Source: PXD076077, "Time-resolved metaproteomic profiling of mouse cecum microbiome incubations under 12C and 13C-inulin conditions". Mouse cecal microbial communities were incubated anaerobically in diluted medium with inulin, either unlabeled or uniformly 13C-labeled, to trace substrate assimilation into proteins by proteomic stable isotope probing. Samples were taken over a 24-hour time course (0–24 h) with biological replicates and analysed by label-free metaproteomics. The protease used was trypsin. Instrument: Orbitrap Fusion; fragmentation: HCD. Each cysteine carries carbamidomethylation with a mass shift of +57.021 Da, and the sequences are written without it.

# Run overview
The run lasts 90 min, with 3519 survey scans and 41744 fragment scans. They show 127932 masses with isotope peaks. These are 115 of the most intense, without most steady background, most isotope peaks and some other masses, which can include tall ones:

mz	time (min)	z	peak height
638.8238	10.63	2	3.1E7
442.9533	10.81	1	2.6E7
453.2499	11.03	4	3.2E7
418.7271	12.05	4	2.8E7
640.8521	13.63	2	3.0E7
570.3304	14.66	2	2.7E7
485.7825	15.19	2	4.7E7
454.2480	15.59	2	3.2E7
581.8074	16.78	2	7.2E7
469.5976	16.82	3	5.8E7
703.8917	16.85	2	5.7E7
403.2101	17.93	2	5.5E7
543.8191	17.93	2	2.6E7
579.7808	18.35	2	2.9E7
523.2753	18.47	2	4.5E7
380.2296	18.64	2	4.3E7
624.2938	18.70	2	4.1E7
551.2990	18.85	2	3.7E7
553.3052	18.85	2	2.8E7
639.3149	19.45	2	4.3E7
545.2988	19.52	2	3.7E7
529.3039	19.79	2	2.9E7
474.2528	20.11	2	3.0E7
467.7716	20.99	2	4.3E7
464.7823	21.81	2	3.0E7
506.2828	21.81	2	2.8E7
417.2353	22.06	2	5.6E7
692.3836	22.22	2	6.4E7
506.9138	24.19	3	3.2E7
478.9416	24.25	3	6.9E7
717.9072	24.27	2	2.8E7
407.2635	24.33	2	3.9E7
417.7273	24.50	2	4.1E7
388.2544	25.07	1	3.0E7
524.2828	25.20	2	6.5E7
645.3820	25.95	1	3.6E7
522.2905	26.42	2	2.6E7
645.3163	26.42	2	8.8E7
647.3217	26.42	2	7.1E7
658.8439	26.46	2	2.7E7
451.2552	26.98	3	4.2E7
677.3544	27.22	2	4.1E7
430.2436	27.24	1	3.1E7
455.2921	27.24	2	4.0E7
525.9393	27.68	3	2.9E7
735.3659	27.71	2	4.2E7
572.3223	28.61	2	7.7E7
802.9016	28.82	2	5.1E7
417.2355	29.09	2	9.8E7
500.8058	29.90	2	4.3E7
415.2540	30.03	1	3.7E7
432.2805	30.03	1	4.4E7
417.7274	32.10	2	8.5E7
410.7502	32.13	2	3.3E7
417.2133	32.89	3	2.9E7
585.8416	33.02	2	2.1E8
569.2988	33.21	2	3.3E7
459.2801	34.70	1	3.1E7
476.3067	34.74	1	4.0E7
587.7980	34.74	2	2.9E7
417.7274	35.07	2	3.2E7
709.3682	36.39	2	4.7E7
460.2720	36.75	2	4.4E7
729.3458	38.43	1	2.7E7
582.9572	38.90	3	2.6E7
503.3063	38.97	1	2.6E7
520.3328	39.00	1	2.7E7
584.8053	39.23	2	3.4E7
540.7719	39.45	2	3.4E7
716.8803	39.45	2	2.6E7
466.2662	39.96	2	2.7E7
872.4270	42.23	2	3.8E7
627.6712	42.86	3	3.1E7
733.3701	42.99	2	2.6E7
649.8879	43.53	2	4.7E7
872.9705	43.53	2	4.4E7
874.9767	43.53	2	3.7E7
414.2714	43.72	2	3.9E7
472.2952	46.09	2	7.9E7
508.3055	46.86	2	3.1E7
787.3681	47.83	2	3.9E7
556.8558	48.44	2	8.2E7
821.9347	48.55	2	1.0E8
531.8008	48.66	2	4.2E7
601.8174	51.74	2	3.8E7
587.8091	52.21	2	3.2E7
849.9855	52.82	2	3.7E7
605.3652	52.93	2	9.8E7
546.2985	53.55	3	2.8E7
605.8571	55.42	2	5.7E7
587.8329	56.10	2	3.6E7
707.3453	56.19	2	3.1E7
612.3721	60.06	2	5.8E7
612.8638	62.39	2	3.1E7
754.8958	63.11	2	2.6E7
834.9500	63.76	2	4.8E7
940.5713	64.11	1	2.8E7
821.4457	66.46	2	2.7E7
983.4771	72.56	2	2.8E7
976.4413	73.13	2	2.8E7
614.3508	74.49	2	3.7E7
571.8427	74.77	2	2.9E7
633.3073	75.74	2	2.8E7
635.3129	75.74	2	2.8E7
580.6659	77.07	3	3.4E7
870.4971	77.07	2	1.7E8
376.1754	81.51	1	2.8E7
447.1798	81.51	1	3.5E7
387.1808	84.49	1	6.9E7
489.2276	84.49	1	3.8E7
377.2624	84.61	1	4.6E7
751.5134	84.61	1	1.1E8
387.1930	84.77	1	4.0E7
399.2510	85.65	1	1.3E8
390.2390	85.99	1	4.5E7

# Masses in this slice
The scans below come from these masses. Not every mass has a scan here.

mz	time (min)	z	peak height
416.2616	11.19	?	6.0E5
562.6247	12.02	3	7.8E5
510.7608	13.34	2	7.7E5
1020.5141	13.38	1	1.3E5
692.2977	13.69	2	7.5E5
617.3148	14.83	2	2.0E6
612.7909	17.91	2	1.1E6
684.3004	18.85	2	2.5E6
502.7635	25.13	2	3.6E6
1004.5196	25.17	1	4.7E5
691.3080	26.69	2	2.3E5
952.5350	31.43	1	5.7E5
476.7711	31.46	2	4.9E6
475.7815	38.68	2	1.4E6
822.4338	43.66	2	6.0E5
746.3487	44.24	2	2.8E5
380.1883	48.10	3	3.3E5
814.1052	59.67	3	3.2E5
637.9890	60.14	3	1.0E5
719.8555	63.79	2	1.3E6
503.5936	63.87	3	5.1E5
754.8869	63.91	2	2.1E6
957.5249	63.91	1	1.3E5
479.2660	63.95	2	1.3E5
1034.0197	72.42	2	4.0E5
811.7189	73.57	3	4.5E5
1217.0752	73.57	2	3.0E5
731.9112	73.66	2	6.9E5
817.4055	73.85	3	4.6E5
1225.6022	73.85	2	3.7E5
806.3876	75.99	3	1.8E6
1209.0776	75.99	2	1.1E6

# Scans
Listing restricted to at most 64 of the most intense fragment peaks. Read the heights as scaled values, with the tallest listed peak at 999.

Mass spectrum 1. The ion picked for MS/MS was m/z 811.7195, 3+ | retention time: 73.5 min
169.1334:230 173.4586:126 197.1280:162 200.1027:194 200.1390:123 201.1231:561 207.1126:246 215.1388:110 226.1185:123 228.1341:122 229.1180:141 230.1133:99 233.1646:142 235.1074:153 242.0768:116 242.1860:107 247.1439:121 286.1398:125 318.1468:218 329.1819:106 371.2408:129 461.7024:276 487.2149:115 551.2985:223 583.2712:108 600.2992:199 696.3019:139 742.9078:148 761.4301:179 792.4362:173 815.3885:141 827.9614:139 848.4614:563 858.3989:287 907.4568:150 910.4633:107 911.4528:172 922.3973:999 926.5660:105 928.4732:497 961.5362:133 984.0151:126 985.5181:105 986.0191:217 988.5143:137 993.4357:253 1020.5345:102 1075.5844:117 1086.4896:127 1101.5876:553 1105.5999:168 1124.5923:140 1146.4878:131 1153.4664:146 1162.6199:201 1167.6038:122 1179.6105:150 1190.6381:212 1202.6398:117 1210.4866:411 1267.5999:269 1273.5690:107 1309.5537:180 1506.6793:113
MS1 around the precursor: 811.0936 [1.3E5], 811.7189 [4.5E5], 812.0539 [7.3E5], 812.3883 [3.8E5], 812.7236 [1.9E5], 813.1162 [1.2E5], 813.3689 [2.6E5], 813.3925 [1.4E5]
Annotation:
y5: 696.3019
y7 +PE: 922.3973
y7²⁺: 461.7024
y8 +A: 993.4357
y9 +C: 1153.4664
y10 +G: 1210.4866
y11 +V: 1309.5537
b5: 487.2149
b6 +I: 600.2992
b8 +SQ: 815.3885
b9 +L: 928.4732
b11 +PV: 1124.5923
y7-CH4SO: 858.3989
y10-CH4SO: 1146.4878
b3-H2O: 242.0768
b6-NH3: 583.2712
b9-H2O: 910.4633
b9-NH3: 911.4528
internal ISQ: 329.1819
Possible sequences: {"DSGLNISQLPVVGCAPEWM[+15.9949]SEK": "90%"}

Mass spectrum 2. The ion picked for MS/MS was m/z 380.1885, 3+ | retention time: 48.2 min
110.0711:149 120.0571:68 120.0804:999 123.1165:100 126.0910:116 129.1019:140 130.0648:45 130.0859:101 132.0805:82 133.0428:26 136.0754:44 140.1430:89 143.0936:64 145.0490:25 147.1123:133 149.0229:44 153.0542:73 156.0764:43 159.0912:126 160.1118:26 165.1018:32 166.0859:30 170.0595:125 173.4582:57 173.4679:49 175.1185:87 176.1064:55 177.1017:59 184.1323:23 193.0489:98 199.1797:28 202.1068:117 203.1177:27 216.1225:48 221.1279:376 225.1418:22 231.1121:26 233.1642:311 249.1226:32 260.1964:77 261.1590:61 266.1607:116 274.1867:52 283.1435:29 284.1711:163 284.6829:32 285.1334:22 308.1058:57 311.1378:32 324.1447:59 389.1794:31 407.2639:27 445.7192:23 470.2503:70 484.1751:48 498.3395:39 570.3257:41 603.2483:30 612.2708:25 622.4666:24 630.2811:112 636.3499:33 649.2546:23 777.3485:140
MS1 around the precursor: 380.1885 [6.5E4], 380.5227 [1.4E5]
Annotation:
y1 +K: 147.1123
y2 +H: 284.1711
y3 +W: 470.2503
y4 +C: 630.2811
y5 +F: 777.3485
y5²⁺: 389.1794
y6²⁺ +L: 445.7192
b2 +TF: 249.1226
y1-H2O: 129.1019
y1-NH3: 130.0859
y2-H2O: 266.1607
y4-H2O: 612.2708
b2-H2O: 231.1121
a2: 221.1279
internal FL-CO: 233.1642
internal FL: 261.1590
internal FC: 308.1058
internal WH: 324.1447
internal CWH: 484.1751
imm(H): 110.0711
imm(F): 120.0804
imm(C(cam)): 133.0428
imm(W): 159.0912
Possible sequences: {"TFLFCWHK": "99%"}

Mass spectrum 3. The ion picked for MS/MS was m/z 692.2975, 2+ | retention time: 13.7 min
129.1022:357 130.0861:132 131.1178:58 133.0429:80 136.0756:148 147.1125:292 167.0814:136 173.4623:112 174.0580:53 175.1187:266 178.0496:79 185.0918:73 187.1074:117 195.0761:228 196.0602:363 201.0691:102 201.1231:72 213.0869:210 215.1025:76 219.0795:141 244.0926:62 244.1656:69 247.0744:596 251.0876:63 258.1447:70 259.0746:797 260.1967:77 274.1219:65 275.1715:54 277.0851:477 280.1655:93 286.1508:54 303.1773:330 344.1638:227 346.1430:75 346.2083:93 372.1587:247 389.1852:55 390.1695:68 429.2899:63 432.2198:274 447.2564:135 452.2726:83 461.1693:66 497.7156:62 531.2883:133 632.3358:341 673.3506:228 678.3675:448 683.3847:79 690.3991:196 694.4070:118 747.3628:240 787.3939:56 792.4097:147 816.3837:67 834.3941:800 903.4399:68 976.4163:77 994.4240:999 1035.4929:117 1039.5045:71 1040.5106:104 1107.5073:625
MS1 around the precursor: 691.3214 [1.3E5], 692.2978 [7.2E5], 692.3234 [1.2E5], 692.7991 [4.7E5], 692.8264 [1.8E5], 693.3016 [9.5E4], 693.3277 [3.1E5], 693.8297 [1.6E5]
Annotation:
y1 +R: 175.1187
y2 +Q: 303.1773
y3 +E: 432.2198
y4 +V: 531.2883
y5 +T: 632.3358
y6 +D: 747.3628
y7 +S: 834.3941
y8 +C: 994.4240
y8²⁺: 497.7156
y9 +I: 1107.5073
b2 +EM[+15.9949]: 277.0851
b3 +I: 390.1695
y2-NH3: 286.1508
y7-H2O: 816.3837
y8-H2O: 976.4163
b2-CH4SO: 213.0869
b2-H2O: 259.0746
b3-H2O: 372.1587
internal TV: 201.1231
internal IC: 274.1219
imm(C(cam)): 133.0429
Possible sequences: {"EM[+15.9949]ICSDTVEQR": "99%"}

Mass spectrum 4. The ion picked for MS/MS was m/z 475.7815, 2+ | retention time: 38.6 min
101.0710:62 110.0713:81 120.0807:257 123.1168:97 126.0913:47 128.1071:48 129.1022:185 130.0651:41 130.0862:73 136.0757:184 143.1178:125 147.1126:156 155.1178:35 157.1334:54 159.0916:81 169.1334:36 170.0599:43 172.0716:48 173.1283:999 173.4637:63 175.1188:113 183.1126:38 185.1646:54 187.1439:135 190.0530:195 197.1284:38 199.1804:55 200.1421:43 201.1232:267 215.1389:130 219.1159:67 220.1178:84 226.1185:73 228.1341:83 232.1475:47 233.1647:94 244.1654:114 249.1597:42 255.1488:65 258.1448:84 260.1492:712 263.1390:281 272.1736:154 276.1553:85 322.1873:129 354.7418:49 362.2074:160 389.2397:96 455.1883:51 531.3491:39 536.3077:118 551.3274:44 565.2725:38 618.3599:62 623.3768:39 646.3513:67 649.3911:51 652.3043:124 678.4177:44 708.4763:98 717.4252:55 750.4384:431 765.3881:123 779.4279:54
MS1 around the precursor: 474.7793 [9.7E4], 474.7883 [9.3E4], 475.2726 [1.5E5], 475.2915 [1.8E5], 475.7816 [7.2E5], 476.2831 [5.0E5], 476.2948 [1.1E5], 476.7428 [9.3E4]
Annotation:
y1 +K: 147.1126
y2 +E: 276.1553
y3 +L: 389.2397
y4 +F: 536.3077
y5 +L: 649.3911
y6 +T: 750.4384
b2 +LS: 201.1232
y1-H2O: 129.1022
y1-NH3: 130.0862
y2-H2O: 258.1448
b2-H2O: 183.1126
a2: 173.1283
internal TL-CO: 187.1439
internal TL-H2O: 197.1284
internal TL: 215.1389
internal TLF: 362.2074
imm(F): 120.0807
Possible sequences: {"LSTLFLEK": "95%"}

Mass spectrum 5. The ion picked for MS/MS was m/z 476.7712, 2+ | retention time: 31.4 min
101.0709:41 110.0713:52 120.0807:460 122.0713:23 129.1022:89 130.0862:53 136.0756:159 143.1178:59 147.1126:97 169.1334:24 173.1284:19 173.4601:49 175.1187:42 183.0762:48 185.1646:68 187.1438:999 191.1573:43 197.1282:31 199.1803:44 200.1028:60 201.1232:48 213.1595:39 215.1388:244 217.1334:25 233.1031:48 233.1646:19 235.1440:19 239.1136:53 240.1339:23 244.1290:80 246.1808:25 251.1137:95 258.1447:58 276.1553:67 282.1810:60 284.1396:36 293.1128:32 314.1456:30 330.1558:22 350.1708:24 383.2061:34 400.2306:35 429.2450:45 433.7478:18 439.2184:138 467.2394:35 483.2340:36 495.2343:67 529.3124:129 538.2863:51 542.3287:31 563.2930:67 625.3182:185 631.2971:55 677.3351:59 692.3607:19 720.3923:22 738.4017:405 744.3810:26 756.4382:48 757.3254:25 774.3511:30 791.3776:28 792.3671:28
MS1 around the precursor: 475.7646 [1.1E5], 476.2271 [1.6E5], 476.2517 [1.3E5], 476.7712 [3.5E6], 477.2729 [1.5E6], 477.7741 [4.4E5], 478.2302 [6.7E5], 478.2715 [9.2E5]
Annotation:
y1 +K: 147.1126
y2 +E: 276.1553
y3 +Y: 439.2184
y4 +V: 538.2863
y5 +S: 625.3182
y6 +L: 738.4017
b2 +TL: 215.1388
y1-H2O: 129.1022
y1-NH3: 130.0862
y2-H2O: 258.1447
y6-H2O: 720.3923
b2-H2O: 197.1282
a2: 187.1438
internal LS-CO: 173.1284
internal LS: 201.1232
internal YE: 293.1128
internal SVY: 350.1708
imm(Y): 136.0756
Possible sequences: {"TLLSVYEK": "99%"}

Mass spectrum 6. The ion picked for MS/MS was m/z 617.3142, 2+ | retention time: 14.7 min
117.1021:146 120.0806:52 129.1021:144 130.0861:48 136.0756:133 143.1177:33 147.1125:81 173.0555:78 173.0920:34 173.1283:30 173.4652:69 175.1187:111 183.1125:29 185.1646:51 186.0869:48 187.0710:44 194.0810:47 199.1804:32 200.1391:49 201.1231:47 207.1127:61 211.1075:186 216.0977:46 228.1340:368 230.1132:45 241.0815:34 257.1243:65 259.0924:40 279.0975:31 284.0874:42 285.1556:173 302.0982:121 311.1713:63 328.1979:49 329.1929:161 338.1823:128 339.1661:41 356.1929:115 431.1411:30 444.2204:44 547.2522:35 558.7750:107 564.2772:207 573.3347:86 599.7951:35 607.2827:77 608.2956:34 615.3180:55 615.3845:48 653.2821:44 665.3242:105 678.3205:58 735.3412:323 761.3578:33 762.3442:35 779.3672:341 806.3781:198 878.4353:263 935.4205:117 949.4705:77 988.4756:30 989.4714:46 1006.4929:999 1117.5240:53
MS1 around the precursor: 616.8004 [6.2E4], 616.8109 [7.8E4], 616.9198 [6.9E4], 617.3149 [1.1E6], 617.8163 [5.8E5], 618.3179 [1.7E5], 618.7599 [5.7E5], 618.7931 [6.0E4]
Annotation:
y1 +R: 175.1187
y2 +Y: 338.1823
y4 +PE: 564.2772
y5 +T: 665.3242
y6 +N: 779.3672
y7 +V: 878.4353
y8 +A: 949.4705
y9 +G: 1006.4929
b2 +VQ: 228.1340
b3 +G: 285.1556
b4 +A: 356.1929
y4-NH3: 547.2522
y6-H2O: 761.3578
y6-NH3: 762.3442
y9-H2O: 988.4756
y9-NH3: 989.4714
y10-NH3: 1117.5240
y10-H2O²⁺: 558.7750
b2-NH3: 211.1075
b4-NH3: 339.1661
a2: 200.1391
a4: 328.1979
internal QG: 186.0869
internal NT: 216.0977
internal QGA: 257.1243
imm(Y): 136.0756
Possible sequences: {"VQGAVNTPEYR": "99%"}

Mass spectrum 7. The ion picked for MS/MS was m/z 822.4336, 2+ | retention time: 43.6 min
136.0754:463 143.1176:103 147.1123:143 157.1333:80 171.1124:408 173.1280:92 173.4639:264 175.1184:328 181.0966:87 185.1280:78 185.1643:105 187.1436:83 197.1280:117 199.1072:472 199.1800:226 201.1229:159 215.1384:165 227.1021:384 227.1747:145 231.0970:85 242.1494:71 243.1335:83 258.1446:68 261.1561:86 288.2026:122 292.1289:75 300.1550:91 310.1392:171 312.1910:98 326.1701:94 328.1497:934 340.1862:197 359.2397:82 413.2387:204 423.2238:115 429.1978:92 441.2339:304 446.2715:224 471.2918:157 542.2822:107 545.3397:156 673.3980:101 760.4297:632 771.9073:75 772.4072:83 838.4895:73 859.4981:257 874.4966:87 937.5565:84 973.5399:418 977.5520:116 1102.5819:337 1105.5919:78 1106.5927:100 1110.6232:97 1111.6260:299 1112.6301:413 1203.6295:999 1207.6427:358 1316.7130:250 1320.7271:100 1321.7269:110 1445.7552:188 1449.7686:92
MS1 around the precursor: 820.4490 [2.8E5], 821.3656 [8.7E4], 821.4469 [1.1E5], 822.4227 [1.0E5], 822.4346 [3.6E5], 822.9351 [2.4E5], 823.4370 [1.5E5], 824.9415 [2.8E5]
Annotation:
y1 +R: 175.1184
y2 +L: 288.2026
y3 +A: 359.2397
y4 +S: 446.2715
y5 +V: 545.3397
y6 +Q: 673.3980
y7 +S: 760.4297
y8 +V: 859.4981
y9 +N: 973.5399
y10 +E: 1102.5819
y11 +T: 1203.6295
y12 +I: 1316.7130
y13 +E: 1445.7552
y14²⁺ +P: 771.9073
b2 +TP: 199.1072
b3 +E: 328.1497
b4 +I: 441.2339
b5 +T: 542.2822
b2-H2O: 181.0966
b3-H2O: 310.1392
b4-H2O: 423.2238
a2: 171.1124
a3: 300.1550
a4: 413.2387
internal AL-CO: 157.1333
internal AL: 185.1280
internal IT-CO: 187.1436
internal IT-H2O: 197.1280
internal IT: 215.1384
internal PE: 227.1021
internal TE: 231.0970
internal EI: 243.1335
internal VSA: 258.1446
internal PEI: 340.1862
y14²⁺+i: 772.4072
Possible sequences: {"TPEITENVSQVSALR": "99%"}

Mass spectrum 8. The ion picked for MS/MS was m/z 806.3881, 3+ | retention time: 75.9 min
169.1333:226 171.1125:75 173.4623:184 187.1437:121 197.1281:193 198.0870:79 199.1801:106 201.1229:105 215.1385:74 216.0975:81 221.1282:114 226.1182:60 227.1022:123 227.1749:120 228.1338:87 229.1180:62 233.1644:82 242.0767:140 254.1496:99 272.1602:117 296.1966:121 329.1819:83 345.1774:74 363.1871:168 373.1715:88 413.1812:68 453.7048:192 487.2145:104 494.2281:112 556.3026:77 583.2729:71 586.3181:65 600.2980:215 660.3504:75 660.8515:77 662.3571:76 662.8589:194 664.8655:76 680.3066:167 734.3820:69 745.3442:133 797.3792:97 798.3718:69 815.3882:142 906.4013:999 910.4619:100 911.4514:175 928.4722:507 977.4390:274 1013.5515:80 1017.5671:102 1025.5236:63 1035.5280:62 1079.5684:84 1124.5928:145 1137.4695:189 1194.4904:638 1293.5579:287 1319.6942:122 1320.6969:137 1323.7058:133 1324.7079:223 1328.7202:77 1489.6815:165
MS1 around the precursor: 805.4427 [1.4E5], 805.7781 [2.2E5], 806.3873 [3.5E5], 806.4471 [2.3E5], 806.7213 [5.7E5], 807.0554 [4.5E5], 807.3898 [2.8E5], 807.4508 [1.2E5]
Relative to scan 1, this peptide measures about 15.99 Da lighter. Recurring here: scan 1's b5, b6, b8, b9 and b11. Shifted by that mass, divided by the ion's charge: scan 1's y5 to 680.3066, y7 to 906.4013, y7²⁺ to 453.7048, y8 to 977.4390, y9 to 1137.4695.
Annotation:
y3 +SEK: 363.1871
y4 +M: 494.2281
y5 +W: 680.3066
y7 +PE: 906.4013
y7²⁺: 453.7048
y8 +A: 977.4390
y9 +C: 1137.4695
y10 +G: 1194.4904
y11 +V: 1293.5579
y13 +PV: 1489.6815
y13²⁺: 745.3442
b4: 373.1715
b5 +N: 487.2145
b6 +I: 600.2980
b8 +SQ: 815.3882
b9 +L: 928.4722
b10 +P: 1025.5236
b11 +V: 1124.5928
y3-H2O: 345.1774
b3-H2O: 242.0767
b6-NH3: 583.2729
b8-H2O: 797.3792
b9-H2O: 910.4619
b9-NH3: 911.4514
internal PV-CO: 169.1333
internal GL: 171.1125
internal PV: 197.1281
internal SQ-H2O: 198.0870
internal IS: 201.1229
internal SQ: 216.0975
internal PE: 227.1022
internal LN: 228.1338
internal PVV: 296.1966
internal ISQ: 329.1819
internal PEW: 413.1812
Possible sequences: {"DSGLNISQLPVVGCAPEWMSEK": "99%"}

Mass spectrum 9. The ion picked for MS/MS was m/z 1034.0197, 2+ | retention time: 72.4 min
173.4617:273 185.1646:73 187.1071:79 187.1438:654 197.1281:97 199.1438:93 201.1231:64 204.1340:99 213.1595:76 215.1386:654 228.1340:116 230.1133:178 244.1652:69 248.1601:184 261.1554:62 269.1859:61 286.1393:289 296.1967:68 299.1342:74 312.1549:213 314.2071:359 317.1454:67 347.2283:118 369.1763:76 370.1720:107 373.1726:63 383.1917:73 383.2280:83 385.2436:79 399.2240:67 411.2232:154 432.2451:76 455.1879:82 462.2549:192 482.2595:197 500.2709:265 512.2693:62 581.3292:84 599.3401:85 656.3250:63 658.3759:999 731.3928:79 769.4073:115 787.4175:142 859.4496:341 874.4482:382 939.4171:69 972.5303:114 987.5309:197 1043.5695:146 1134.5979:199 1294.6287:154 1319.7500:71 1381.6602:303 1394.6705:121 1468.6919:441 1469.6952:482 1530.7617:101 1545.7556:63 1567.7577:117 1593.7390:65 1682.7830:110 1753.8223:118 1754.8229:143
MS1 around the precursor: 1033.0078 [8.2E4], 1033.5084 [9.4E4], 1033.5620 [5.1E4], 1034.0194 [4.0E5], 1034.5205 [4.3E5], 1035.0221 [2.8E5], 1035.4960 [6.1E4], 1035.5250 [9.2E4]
Annotation:
y2 +TK: 248.1601
y3 +V: 347.2283
y4 +D: 462.2549
y6 +PV: 658.3759
y7 +E: 787.4175
y8 +S: 874.4482
y9 +L: 987.5309
y10 +F: 1134.5979
y11 +C: 1294.6287
y12 +S: 1381.6602
y13 +S: 1468.6919
y14 +V: 1567.7577
y15 +D: 1682.7830
y16 +A: 1753.8223
b2 +TL: 215.1386
b3 +V: 314.2071
b4 +A: 385.2436
b5 +D: 500.2709
b6 +V: 599.3401
y7-H2O: 769.4073
b2-H2O: 197.1281
b3-H2O: 296.1967
b5-H2O: 482.2595
b6-H2O: 581.3292
a2: 187.1438
internal LV-CO: 185.1646
internal VS: 187.1071
internal LS: 201.1231
internal LV: 213.1595
internal VAD: 286.1393
internal PVD: 312.1549
internal ADVS: 373.1726
internal LVAD: 399.2240
internal PVDV: 411.2232
internal PVDVT: 512.2693
y13+i: 1469.6952
y16+i: 1754.8229
Possible sequences: {"TLVADVSSCFLSEPVDVTK": "99%"}
Looks chimeric with: TQSAFSDDGLAIGAGLEDLGK [z=2] - y2 204.1340, b2 230.1133, b3 317.1454, y4 432.2451, y7 731.3928, y9 859.4496, y10 972.5303, y11 1043.5695, y16 1530.7617

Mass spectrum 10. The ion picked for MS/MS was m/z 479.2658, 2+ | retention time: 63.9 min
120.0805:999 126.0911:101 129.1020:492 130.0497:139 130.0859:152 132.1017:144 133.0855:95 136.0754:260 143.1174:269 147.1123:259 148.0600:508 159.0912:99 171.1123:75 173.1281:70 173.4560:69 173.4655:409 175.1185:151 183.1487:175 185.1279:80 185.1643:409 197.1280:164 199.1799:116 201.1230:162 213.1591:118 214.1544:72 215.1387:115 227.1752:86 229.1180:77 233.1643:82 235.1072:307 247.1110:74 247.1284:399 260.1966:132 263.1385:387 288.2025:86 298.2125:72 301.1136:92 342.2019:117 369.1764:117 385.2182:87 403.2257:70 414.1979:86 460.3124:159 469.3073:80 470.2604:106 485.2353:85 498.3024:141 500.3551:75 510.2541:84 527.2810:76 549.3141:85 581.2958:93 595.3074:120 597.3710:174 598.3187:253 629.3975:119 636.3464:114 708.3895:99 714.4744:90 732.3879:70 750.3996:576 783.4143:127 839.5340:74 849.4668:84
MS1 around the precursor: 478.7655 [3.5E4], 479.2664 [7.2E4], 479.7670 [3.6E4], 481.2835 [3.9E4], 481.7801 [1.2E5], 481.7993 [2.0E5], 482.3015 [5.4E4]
Annotation:
y1 +E: 148.0600
y2 +V: 247.1284
b3 +QGD: 301.1136
b4 +I: 414.1979
b5 +L: 527.2810
b6 +A: 598.3187
y1-H2O: 130.0497
y2-H2O: 229.1180
y3-H2O: 342.2019
b5-NH3: 510.2541
b6-NH3: 581.2958
precursor-H2O²⁺: 470.2604
Possible sequences: {"QGDILAIVE": "99%"}

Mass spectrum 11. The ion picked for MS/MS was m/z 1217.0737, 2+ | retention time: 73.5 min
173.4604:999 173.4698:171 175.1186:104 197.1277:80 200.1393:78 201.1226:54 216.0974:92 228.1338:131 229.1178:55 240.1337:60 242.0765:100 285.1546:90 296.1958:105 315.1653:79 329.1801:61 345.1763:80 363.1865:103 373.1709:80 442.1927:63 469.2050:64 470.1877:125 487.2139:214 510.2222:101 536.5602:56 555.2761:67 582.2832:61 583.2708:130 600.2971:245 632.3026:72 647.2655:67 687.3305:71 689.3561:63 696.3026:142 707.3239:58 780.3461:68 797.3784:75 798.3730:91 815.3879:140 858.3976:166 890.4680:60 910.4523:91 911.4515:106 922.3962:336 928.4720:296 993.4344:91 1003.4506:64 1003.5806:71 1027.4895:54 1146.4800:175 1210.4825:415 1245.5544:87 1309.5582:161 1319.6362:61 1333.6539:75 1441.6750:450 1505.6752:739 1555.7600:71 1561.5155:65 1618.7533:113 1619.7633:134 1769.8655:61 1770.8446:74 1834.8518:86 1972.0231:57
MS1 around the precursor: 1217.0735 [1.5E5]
Same neutral mass as scan 1, in a different charge state and at about the same time. Recurring here: scan 1's b6, b8, b9, y5, y7, y8, y10 and y11.
Annotation:
y3 +SEK: 363.1865
y4 +M[+15.9949]: 510.2222
y5 +W: 696.3026
y7 +PE: 922.3962
y8 +A: 993.4344
y10 +GC: 1210.4825
y11 +V: 1309.5582
y13 +PV: 1505.6752
y14 +L: 1618.7533
b4: 373.1709
b5 +N: 487.2139
b6 +I: 600.2971
b7 +S: 687.3305
b8 +Q: 815.3879
b9 +L: 928.4720
y3-H2O: 345.1763
y5-CH4SO: 632.3026
y7-CH4SO: 858.3976
y10-CH4SO: 1146.4800
y11-CH4SO: 1245.5544
y13-CH4SO: 1441.6750
b3-H2O: 242.0765
b5-H2O: 469.2050
b5-NH3: 470.1877
b6-H2O: 582.2832
b6-NH3: 583.2708
b8-H2O: 797.3784
b9-NH3: 911.4515
internal PV: 197.1277
internal LN-CO: 200.1393
internal IS: 201.1226
internal SQ: 216.0974
internal LN: 228.1338
internal GLN: 285.1546
internal PVV: 296.1958
internal NIS: 315.1653
internal ISQ: 329.1801
y14+i: 1619.7633
Possible sequences: {"DSGLNISQLPVVGCAPEWM[+15.9949]SEK": "99%"}

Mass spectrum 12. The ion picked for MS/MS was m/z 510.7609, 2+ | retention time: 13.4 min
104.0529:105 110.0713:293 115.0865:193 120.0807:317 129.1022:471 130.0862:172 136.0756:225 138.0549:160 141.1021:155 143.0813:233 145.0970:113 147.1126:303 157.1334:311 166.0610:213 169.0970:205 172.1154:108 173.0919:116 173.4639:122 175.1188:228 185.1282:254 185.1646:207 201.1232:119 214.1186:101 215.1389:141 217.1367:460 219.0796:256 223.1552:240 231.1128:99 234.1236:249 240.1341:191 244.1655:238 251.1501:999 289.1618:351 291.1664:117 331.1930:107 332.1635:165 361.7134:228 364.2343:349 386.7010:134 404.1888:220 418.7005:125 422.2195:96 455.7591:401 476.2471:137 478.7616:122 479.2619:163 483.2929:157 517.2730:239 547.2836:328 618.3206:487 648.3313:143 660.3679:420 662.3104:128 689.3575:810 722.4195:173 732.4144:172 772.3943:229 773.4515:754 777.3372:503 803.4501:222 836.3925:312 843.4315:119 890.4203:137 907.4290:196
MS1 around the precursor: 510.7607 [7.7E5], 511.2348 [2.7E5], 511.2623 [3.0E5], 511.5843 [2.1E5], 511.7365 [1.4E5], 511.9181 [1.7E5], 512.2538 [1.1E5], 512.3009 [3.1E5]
Annotation:
y1 +R: 175.1188
y3 +GG: 289.1618
y4 +D: 404.1888
y5 +L: 517.2730
y6 +T: 618.3206
y7 +A: 689.3575
y8 +M[+15.9949]: 836.3925
y8²⁺: 418.7005
y9 +A: 907.4290
b2 +IA: 185.1282
b3 +M[+15.9949]: 332.1635
y8-CH4SO: 772.3943
y8-CH4SO²⁺: 386.7010
y9-CH4SO: 843.4315
a2: 157.1334
precursor-CH4SO²⁺: 478.7616
imm(M): 104.0529
Possible sequences: {"IAM[+15.9949]ATLDGGR": "99%"}

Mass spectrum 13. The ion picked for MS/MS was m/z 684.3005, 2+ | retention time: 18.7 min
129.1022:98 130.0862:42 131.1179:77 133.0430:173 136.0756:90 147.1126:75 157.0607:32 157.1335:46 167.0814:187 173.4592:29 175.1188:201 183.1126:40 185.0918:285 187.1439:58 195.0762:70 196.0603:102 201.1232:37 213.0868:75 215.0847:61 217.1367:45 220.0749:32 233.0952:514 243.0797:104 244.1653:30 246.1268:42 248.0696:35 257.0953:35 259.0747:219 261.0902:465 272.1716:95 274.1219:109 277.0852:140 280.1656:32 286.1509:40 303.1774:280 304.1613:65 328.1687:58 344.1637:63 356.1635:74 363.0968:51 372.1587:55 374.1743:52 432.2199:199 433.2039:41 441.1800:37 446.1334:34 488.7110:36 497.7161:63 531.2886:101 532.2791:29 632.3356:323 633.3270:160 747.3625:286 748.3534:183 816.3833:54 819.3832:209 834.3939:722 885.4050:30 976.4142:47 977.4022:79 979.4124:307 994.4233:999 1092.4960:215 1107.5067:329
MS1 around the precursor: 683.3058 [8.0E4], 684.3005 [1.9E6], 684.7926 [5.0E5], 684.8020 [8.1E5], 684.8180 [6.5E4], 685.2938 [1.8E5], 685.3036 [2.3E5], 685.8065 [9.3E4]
Compared with scan 3, the neutral mass is about 15.99 Da lighter. Shared peaks include scan 3's y3, y4, y5, y6, y7, y8, y8²⁺ and y9. Moved by the same mass: that scan's b2 to 261.0902, b3 to 374.1743.
Annotation:
y1 +R: 175.1188
y2 +Q: 303.1774
y3 +E: 432.2199
y4 +V: 531.2886
y5 +T: 632.3356
y6 +D: 747.3625
y7 +S: 834.3939
y8 +C: 994.4233
y8²⁺: 497.7161
y9 +I: 1107.5067
b2 +EM: 261.0902
b3 +I: 374.1743
y2-NH3: 286.1509
y7-H2O: 816.3833
y8-H2O: 976.4142
y8-NH3: 977.4022
y8-H2O²⁺: 488.7110
b2-H2O: 243.0797
b3-H2O: 356.1635
a2: 233.0952
internal TV-H2O: 183.1126
internal TV: 201.1232
internal CS-CO: 220.0749
internal IC-CO: 246.1268
internal CS: 248.0696
internal IC: 274.1219
internal CSD: 363.0968
imm(C(cam)): 133.0430
Possible sequences: {"EMICSDTVEQR": "99%"}

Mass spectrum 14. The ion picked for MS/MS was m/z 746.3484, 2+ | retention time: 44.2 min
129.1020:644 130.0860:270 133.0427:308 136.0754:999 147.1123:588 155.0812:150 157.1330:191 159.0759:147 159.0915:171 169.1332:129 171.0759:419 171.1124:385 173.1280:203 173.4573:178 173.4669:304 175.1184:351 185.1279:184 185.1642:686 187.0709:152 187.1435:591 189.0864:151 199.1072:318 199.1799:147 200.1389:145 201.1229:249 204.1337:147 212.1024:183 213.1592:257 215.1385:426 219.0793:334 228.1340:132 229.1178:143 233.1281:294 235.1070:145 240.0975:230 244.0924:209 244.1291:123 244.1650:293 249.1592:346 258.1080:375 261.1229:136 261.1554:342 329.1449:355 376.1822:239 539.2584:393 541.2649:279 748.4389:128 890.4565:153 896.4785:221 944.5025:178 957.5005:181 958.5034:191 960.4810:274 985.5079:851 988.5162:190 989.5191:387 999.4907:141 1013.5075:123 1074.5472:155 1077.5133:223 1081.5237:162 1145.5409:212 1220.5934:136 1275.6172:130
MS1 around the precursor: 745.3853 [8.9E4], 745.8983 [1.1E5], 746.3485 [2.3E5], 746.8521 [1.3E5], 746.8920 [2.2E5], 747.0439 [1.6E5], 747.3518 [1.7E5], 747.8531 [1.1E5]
Annotation:
y1 +K: 147.1123
y8: 985.5079
y9 +C: 1145.5409
b2 +ST: 189.0864
y1-H2O: 129.1020
y1-NH3: 130.0860
b2-H2O: 171.0759
b3-H2O: 258.1080
b4-H2O: 329.1449
imm(C(cam)): 133.0427
imm(W): 159.0915
Possible sequences: {"STSACPNVNDWLK": "90%"}

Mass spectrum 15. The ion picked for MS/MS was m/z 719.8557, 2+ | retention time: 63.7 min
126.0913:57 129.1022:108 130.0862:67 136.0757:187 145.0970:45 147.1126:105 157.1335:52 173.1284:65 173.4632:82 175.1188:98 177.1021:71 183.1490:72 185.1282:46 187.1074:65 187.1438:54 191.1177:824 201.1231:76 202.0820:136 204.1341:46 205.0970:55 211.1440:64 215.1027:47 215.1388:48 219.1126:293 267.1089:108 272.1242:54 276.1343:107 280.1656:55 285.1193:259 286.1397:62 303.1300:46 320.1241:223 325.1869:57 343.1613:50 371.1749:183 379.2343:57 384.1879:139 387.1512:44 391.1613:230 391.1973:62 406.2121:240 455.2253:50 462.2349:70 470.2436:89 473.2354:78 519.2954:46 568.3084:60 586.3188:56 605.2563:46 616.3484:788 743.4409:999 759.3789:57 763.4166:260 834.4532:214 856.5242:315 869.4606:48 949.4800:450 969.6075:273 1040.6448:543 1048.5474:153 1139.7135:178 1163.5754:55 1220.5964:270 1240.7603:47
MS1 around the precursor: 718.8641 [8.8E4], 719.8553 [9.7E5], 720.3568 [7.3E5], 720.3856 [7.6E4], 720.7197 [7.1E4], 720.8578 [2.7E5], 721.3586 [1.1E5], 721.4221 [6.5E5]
Annotation:
y1 +R: 175.1188
y5: 616.3484
y6 +F: 763.4166
y7 +A: 834.4532
y8 +D: 949.4800
y9 +V: 1048.5474
y10 +D: 1163.5754
y11 +G: 1220.5964
b2 +FA: 219.1126
b3 +G: 276.1343
b4 +D: 391.1613
b6 +VD: 605.2563
a2: 191.1177
internal GDV: 272.1242
internal VDA: 286.1397
internal AGDV: 343.1613
internal GDVD: 387.1512
Possible sequences: {"FAGDVDAFVGERR": "99%"}

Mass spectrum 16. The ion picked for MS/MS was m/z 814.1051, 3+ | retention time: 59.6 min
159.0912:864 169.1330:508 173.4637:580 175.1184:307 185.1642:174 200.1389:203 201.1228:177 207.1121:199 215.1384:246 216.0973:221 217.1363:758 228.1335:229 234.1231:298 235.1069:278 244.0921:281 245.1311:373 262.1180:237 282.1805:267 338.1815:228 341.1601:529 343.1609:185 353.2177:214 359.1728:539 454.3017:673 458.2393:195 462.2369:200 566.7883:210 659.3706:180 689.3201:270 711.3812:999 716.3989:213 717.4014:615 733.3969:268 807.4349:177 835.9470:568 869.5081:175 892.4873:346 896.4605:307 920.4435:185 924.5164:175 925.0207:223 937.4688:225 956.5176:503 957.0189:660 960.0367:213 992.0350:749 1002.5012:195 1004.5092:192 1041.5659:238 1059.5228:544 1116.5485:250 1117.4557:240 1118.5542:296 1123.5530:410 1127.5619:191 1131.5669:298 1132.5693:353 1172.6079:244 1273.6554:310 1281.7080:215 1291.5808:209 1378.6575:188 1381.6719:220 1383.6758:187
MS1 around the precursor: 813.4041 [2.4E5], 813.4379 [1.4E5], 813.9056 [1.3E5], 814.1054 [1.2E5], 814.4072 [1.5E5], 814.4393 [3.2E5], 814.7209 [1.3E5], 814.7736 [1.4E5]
Annotation:
y7: 659.3706
y16²⁺: 807.4349
y17²⁺ +G: 835.9470
y18²⁺ +L: 892.4873
y20²⁺ +GA: 956.5176
y21²⁺ +A: 992.0350
y22²⁺ +V: 1041.5659
b3 +ATW: 359.1728
b4 +V: 458.2393
y20-CH4SO²⁺: 924.5164
y21-CH4SO²⁺: 960.0367
b3-H2O: 341.1601
internal VAG: 228.1335
imm(W): 159.0912
y20-CH4SO²⁺+i: 925.0207
y20²⁺+i: 957.0189
Possible sequences: {"ATWVAGALGGVRPEVM[+15.9949]GIGPVASTK": "90%"}

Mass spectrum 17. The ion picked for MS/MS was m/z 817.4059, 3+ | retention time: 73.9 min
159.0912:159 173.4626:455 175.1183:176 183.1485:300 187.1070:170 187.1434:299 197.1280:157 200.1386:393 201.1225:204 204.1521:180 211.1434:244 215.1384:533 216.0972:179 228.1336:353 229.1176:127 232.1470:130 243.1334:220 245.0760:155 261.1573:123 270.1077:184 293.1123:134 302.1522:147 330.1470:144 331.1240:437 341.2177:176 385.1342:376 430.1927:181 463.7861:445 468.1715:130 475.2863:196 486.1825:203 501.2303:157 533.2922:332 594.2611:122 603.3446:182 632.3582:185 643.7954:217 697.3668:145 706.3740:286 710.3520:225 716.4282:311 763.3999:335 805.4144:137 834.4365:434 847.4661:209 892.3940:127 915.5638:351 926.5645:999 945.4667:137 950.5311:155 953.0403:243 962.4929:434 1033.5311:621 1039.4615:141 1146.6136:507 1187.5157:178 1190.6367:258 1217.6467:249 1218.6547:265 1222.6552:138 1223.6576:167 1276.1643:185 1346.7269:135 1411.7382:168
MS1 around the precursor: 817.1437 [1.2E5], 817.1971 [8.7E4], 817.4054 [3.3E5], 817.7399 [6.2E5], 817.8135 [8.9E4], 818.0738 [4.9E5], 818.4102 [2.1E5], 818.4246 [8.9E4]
Annotation:
y5: 475.2863
y6 +Q: 603.3446
y7 +I: 716.4282
y9 +PI: 926.5645
y9²⁺: 463.7861
y14: 1411.7382
y14²⁺: 706.3740
b2 +EL: 243.1334
b7: 892.3940
b8 +F: 1039.4615
y4-NH3²⁺: 201.1225
y14-H2O²⁺: 697.3668
a2: 215.1384
internal PGD: 270.1077
internal PGDD: 385.1342
internal PGDDT: 486.1825
Possible sequences: {"ELLDEYEFPGDDTPIIQGSALK": "85%"}
Looks chimeric with: TNDVAGDGTTTATVLAQAMVSEGIK [z=3] - b2 216.0972, b3 331.1240, b4 430.1927, b5 501.2303, y5 533.2922, y6 632.3582, y7 763.3999, y8 834.4365, y9 962.4929, y10 1033.5311, y11 1146.6136, y13 1346.7269

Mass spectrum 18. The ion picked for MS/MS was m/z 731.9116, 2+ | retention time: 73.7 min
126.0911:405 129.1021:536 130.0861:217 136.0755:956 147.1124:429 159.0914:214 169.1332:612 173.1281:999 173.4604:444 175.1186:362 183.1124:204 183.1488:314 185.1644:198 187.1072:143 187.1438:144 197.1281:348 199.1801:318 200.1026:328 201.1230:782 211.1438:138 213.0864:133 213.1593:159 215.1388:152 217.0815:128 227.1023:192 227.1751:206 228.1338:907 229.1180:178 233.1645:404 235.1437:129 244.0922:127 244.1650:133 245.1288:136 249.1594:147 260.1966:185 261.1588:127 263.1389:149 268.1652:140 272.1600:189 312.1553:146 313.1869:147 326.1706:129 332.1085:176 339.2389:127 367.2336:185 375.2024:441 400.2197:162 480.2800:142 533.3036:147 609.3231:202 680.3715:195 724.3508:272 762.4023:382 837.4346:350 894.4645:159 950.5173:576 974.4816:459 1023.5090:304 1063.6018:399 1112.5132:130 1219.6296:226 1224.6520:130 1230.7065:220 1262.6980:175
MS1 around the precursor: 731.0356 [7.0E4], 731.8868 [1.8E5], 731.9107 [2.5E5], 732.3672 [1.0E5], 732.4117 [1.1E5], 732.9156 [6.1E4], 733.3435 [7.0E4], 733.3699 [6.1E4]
Annotation:
y1 +K: 147.1124
y2 +I: 260.1966
y4 +GY: 480.2800
y5 +E: 609.3231
y6 +D: 724.3508
y7 +L: 837.4346
y8 +L: 950.5173
y9 +I: 1063.6018
y11 +AQ: 1262.6980
b2 +SI: 201.1230
b3 +A: 272.1600
b4 +Q: 400.2197
y1-H2O: 129.1021
y1-NH3: 130.0861
b2-H2O: 183.1124
a2: 173.1281
a3: 244.1650
internal IAQ: 313.1869
imm(Y): 136.0755
Possible sequences: {"SIAQILLDEGYIK": "99%"}

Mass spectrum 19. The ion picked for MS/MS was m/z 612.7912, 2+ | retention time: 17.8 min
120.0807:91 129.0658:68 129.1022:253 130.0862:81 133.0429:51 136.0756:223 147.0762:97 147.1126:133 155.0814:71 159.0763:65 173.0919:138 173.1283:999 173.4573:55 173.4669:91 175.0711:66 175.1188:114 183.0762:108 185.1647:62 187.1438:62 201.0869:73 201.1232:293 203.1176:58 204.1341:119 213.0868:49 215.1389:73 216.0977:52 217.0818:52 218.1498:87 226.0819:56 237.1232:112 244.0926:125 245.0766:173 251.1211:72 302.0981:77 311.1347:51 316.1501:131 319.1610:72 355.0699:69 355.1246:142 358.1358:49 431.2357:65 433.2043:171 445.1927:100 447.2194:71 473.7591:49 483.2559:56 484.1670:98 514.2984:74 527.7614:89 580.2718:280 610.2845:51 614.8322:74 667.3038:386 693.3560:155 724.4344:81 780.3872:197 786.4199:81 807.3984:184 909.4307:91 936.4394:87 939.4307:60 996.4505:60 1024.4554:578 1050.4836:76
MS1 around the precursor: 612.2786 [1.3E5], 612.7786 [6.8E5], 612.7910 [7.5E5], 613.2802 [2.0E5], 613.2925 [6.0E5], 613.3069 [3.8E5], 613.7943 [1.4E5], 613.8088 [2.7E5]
Annotation:
y1 +K: 147.1126
y2 +A: 218.1498
y4 +ND: 447.2194
y5 +Y: 610.2845
y6 +G: 667.3038
y7 +I: 780.3872
y8 +E: 909.4307
y9 +N[+0.9840]: 1024.4554
b2 +TV: 201.1232
b3 +N[+0.9840]: 316.1501
b4 +E: 445.1927
y1-H2O: 129.1022
y1-NH3: 130.0862
a2: 173.1283
internal N[+0.9840]E-CO: 217.0818
internal N[+0.9840]E: 245.0766
imm(Y): 136.0756
Possible sequences: {"TVN[+0.9840]EIGYNDAK": "99%"}

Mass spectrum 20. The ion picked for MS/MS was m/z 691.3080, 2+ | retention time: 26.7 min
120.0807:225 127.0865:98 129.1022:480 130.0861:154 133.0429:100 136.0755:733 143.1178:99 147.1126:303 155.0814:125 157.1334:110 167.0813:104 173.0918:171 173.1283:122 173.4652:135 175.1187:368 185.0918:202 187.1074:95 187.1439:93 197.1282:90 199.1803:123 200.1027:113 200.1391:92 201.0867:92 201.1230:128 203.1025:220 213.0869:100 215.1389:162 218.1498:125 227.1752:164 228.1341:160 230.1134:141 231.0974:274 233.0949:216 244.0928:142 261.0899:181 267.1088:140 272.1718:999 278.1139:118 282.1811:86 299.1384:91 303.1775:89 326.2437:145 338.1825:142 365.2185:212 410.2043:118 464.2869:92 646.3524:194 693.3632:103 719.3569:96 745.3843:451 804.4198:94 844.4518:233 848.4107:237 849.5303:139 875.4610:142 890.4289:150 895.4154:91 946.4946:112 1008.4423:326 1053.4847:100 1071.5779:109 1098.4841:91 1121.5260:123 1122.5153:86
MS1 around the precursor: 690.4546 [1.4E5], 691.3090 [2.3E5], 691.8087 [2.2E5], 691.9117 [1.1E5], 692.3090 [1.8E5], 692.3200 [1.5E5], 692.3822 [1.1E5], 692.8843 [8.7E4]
Against scan 13, the neutral mass is about 14.01 Da heavier. Shared peaks include scan 13's b2, y1 and y2. Moved by the same mass: that scan's y5 to 646.3524, y7 to 848.4107, y8 to 1008.4423, y9 to 1121.5260.
Annotation:
y1 +R: 175.1187
y2 +Q: 303.1775
y5 +TVE[+14.0157]: 646.3524
y7 +SD: 848.4107
y8 +C: 1008.4423
y9 +I: 1121.5260
b2 +EM: 261.0899
a2: 233.0949
imm(C(cam)): 133.0429
Possible sequences: {"EMICSDTVE[+14.0157]QR": "85%"}

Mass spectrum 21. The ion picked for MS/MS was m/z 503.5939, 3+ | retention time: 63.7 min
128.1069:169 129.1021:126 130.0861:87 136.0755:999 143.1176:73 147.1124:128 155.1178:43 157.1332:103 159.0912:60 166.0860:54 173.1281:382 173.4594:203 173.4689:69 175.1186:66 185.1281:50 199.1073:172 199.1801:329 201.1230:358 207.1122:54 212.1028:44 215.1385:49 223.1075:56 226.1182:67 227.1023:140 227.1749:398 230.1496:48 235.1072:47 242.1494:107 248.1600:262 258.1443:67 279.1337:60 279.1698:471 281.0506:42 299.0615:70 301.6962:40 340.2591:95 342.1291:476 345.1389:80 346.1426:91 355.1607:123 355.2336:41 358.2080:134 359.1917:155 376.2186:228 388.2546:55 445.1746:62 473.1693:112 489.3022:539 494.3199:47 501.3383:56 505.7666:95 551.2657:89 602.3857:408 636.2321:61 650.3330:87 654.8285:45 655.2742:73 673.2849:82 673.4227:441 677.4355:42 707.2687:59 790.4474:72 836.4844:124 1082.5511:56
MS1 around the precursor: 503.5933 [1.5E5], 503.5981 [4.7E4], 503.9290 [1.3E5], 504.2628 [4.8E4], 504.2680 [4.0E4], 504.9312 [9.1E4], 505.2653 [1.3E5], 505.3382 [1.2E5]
Annotation:
y1 +K: 147.1124
y2 +T: 248.1600
y3 +Q: 376.2186
y4 +I: 489.3022
y5 +L: 602.3857
y5²⁺: 301.6962
y6 +A: 673.4227
y7 +Y: 836.4844
y9 +DM: 1082.5511
y11²⁺ +PE: 654.8285
b2 +VT: 201.1230
b6: 673.2849
y1-H2O: 129.1021
y1-NH3: 130.0861
y2-H2O: 230.1496
y3-H2O: 358.2080
y3-NH3: 359.1917
b6-H2O: 655.2742
a2: 173.1281
internal AL-CO: 157.1332
internal AL: 185.1281
internal TP: 199.1073
internal LI-CO: 199.1801
internal YA-CO: 207.1122
internal PE: 227.1023
internal LI: 227.1749
internal YA: 235.1072
internal IQ: 242.1494
internal PED: 342.1291
internal LIQ: 355.2336
internal PEDM: 473.1693
internal PEDMY: 636.2321
internal PEDMYA: 707.2687
imm(Y): 136.0755
Possible sequences: {"VTPEDMYALIQTK": "99%"}

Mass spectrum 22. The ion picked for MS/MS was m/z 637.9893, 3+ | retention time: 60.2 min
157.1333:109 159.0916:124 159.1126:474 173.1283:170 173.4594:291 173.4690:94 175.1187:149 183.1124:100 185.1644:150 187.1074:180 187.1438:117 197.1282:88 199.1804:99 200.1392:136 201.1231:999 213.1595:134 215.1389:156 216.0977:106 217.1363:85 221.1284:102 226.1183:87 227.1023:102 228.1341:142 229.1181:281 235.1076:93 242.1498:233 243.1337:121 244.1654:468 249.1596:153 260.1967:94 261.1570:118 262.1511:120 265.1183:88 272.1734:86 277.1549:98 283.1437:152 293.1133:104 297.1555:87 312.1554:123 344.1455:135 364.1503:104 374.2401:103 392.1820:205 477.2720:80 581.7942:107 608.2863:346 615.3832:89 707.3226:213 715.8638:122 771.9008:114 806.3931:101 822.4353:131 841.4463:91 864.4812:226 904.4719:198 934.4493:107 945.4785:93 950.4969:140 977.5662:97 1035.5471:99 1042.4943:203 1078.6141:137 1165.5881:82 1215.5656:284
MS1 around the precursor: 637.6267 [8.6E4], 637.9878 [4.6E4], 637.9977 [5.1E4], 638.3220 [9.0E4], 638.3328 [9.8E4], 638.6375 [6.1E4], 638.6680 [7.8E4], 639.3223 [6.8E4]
Annotation:
y2 +NK: 261.1570
y3 +I: 374.2401
y4²⁺ +I: 244.1654
y5 +Q: 615.3832
b2 +YE: 293.1133
b3 +A: 364.1503
a2: 265.1183
Possible sequences: {"YEALFENSGDGIQIINK selected as M+1": "80%"}

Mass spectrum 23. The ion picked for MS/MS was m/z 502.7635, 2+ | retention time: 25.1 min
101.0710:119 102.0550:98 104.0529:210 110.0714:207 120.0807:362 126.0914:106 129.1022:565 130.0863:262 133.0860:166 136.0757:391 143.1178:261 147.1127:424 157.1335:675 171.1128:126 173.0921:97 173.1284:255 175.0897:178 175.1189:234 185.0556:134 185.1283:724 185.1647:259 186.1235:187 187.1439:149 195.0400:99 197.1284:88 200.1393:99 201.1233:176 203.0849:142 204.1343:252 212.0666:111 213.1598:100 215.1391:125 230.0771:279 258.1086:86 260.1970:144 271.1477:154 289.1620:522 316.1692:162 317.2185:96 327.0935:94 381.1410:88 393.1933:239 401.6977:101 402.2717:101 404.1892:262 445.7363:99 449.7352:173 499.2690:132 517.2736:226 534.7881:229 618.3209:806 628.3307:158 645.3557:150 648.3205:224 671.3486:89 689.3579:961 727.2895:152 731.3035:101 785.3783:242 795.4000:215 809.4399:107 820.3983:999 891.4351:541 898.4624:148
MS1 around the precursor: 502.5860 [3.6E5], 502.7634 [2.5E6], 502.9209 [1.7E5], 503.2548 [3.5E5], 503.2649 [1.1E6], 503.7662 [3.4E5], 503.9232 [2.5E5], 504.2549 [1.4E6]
Relative to scan 12, this peptide measures about 15.99 Da lighter. Recurring here: scan 12's b2, y1, y3, y4, y5, y6 and y7. Shifted by that mass: that scan's b3 to 316.1692, y8 to 820.3983, y9 to 891.4351.
Annotation:
y1 +R: 175.1189
y3 +GG: 289.1620
y4 +D: 404.1892
y5 +L: 517.2736
y6 +T: 618.3209
y7 +A: 689.3579
y8 +M: 820.3983
y9 +A: 891.4351
b2 +IA: 185.1283
b3 +M: 316.1692
y7-H2O: 671.3486
y8-H2O²⁺: 401.6977
a2: 157.1335
internal AT: 173.0921
internal AM-CO: 175.0897
internal TL-CO: 187.1439
internal TL-H2O: 197.1284
internal AM: 203.0849
internal TL: 215.1391
internal DGG: 230.0771
imm(M): 104.0529
Possible sequences: {"IAMATLDGGR": "99%"}

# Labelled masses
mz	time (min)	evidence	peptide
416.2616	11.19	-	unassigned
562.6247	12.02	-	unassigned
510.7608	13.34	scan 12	IAM[+15.9949]ATLDGGR
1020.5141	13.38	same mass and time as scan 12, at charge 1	IAM[+15.9949]ATLDGGR
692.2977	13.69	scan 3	EM[+15.9949]ICSDTVEQR
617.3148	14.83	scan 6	VQGAVNTPEYR
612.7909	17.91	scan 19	TVN[+0.9840]EIGYNDAK
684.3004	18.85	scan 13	EMICSDTVEQR
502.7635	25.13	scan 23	IAMATLDGGR
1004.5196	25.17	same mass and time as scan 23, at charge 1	IAMATLDGGR
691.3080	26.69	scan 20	EMICSDTVE[+14.0157]QR
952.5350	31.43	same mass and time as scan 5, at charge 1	TLLSVYEK
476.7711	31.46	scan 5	TLLSVYEK
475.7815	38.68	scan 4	LSTLFLEK
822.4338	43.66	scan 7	TPEITENVSQVSALR
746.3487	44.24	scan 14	STSACPNVNDWLK
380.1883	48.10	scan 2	TFLFCWHK
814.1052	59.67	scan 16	ATWVAGALGGVRPEVM[+15.9949]GIGPVASTK
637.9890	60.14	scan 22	YEALFENSGDGIQIINK selected as M+1 (uncertain)
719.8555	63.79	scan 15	FAGDVDAFVGERR
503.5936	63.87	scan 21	VTPEDMYALIQTK
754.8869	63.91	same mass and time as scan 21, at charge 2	VTPEDMYALIQTK
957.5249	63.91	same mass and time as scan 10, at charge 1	QGDILAIVE
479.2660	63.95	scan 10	QGDILAIVE
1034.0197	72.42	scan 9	TLVADVSSCFLSEPVDVTK
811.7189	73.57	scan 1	DSGLNISQLPVVGCAPEWM[+15.9949]SEK
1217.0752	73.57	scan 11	DSGLNISQLPVVGCAPEWM[+15.9949]SEK
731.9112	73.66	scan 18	SIAQILLDEGYIK
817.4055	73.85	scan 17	ELLDEYEFPGDDTPIIQGSALK
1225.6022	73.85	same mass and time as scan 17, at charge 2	ELLDEYEFPGDDTPIIQGSALK
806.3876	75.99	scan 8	DSGLNISQLPVVGCAPEWMSEK
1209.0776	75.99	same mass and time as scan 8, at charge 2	DSGLNISQLPVVGCAPEWMSEK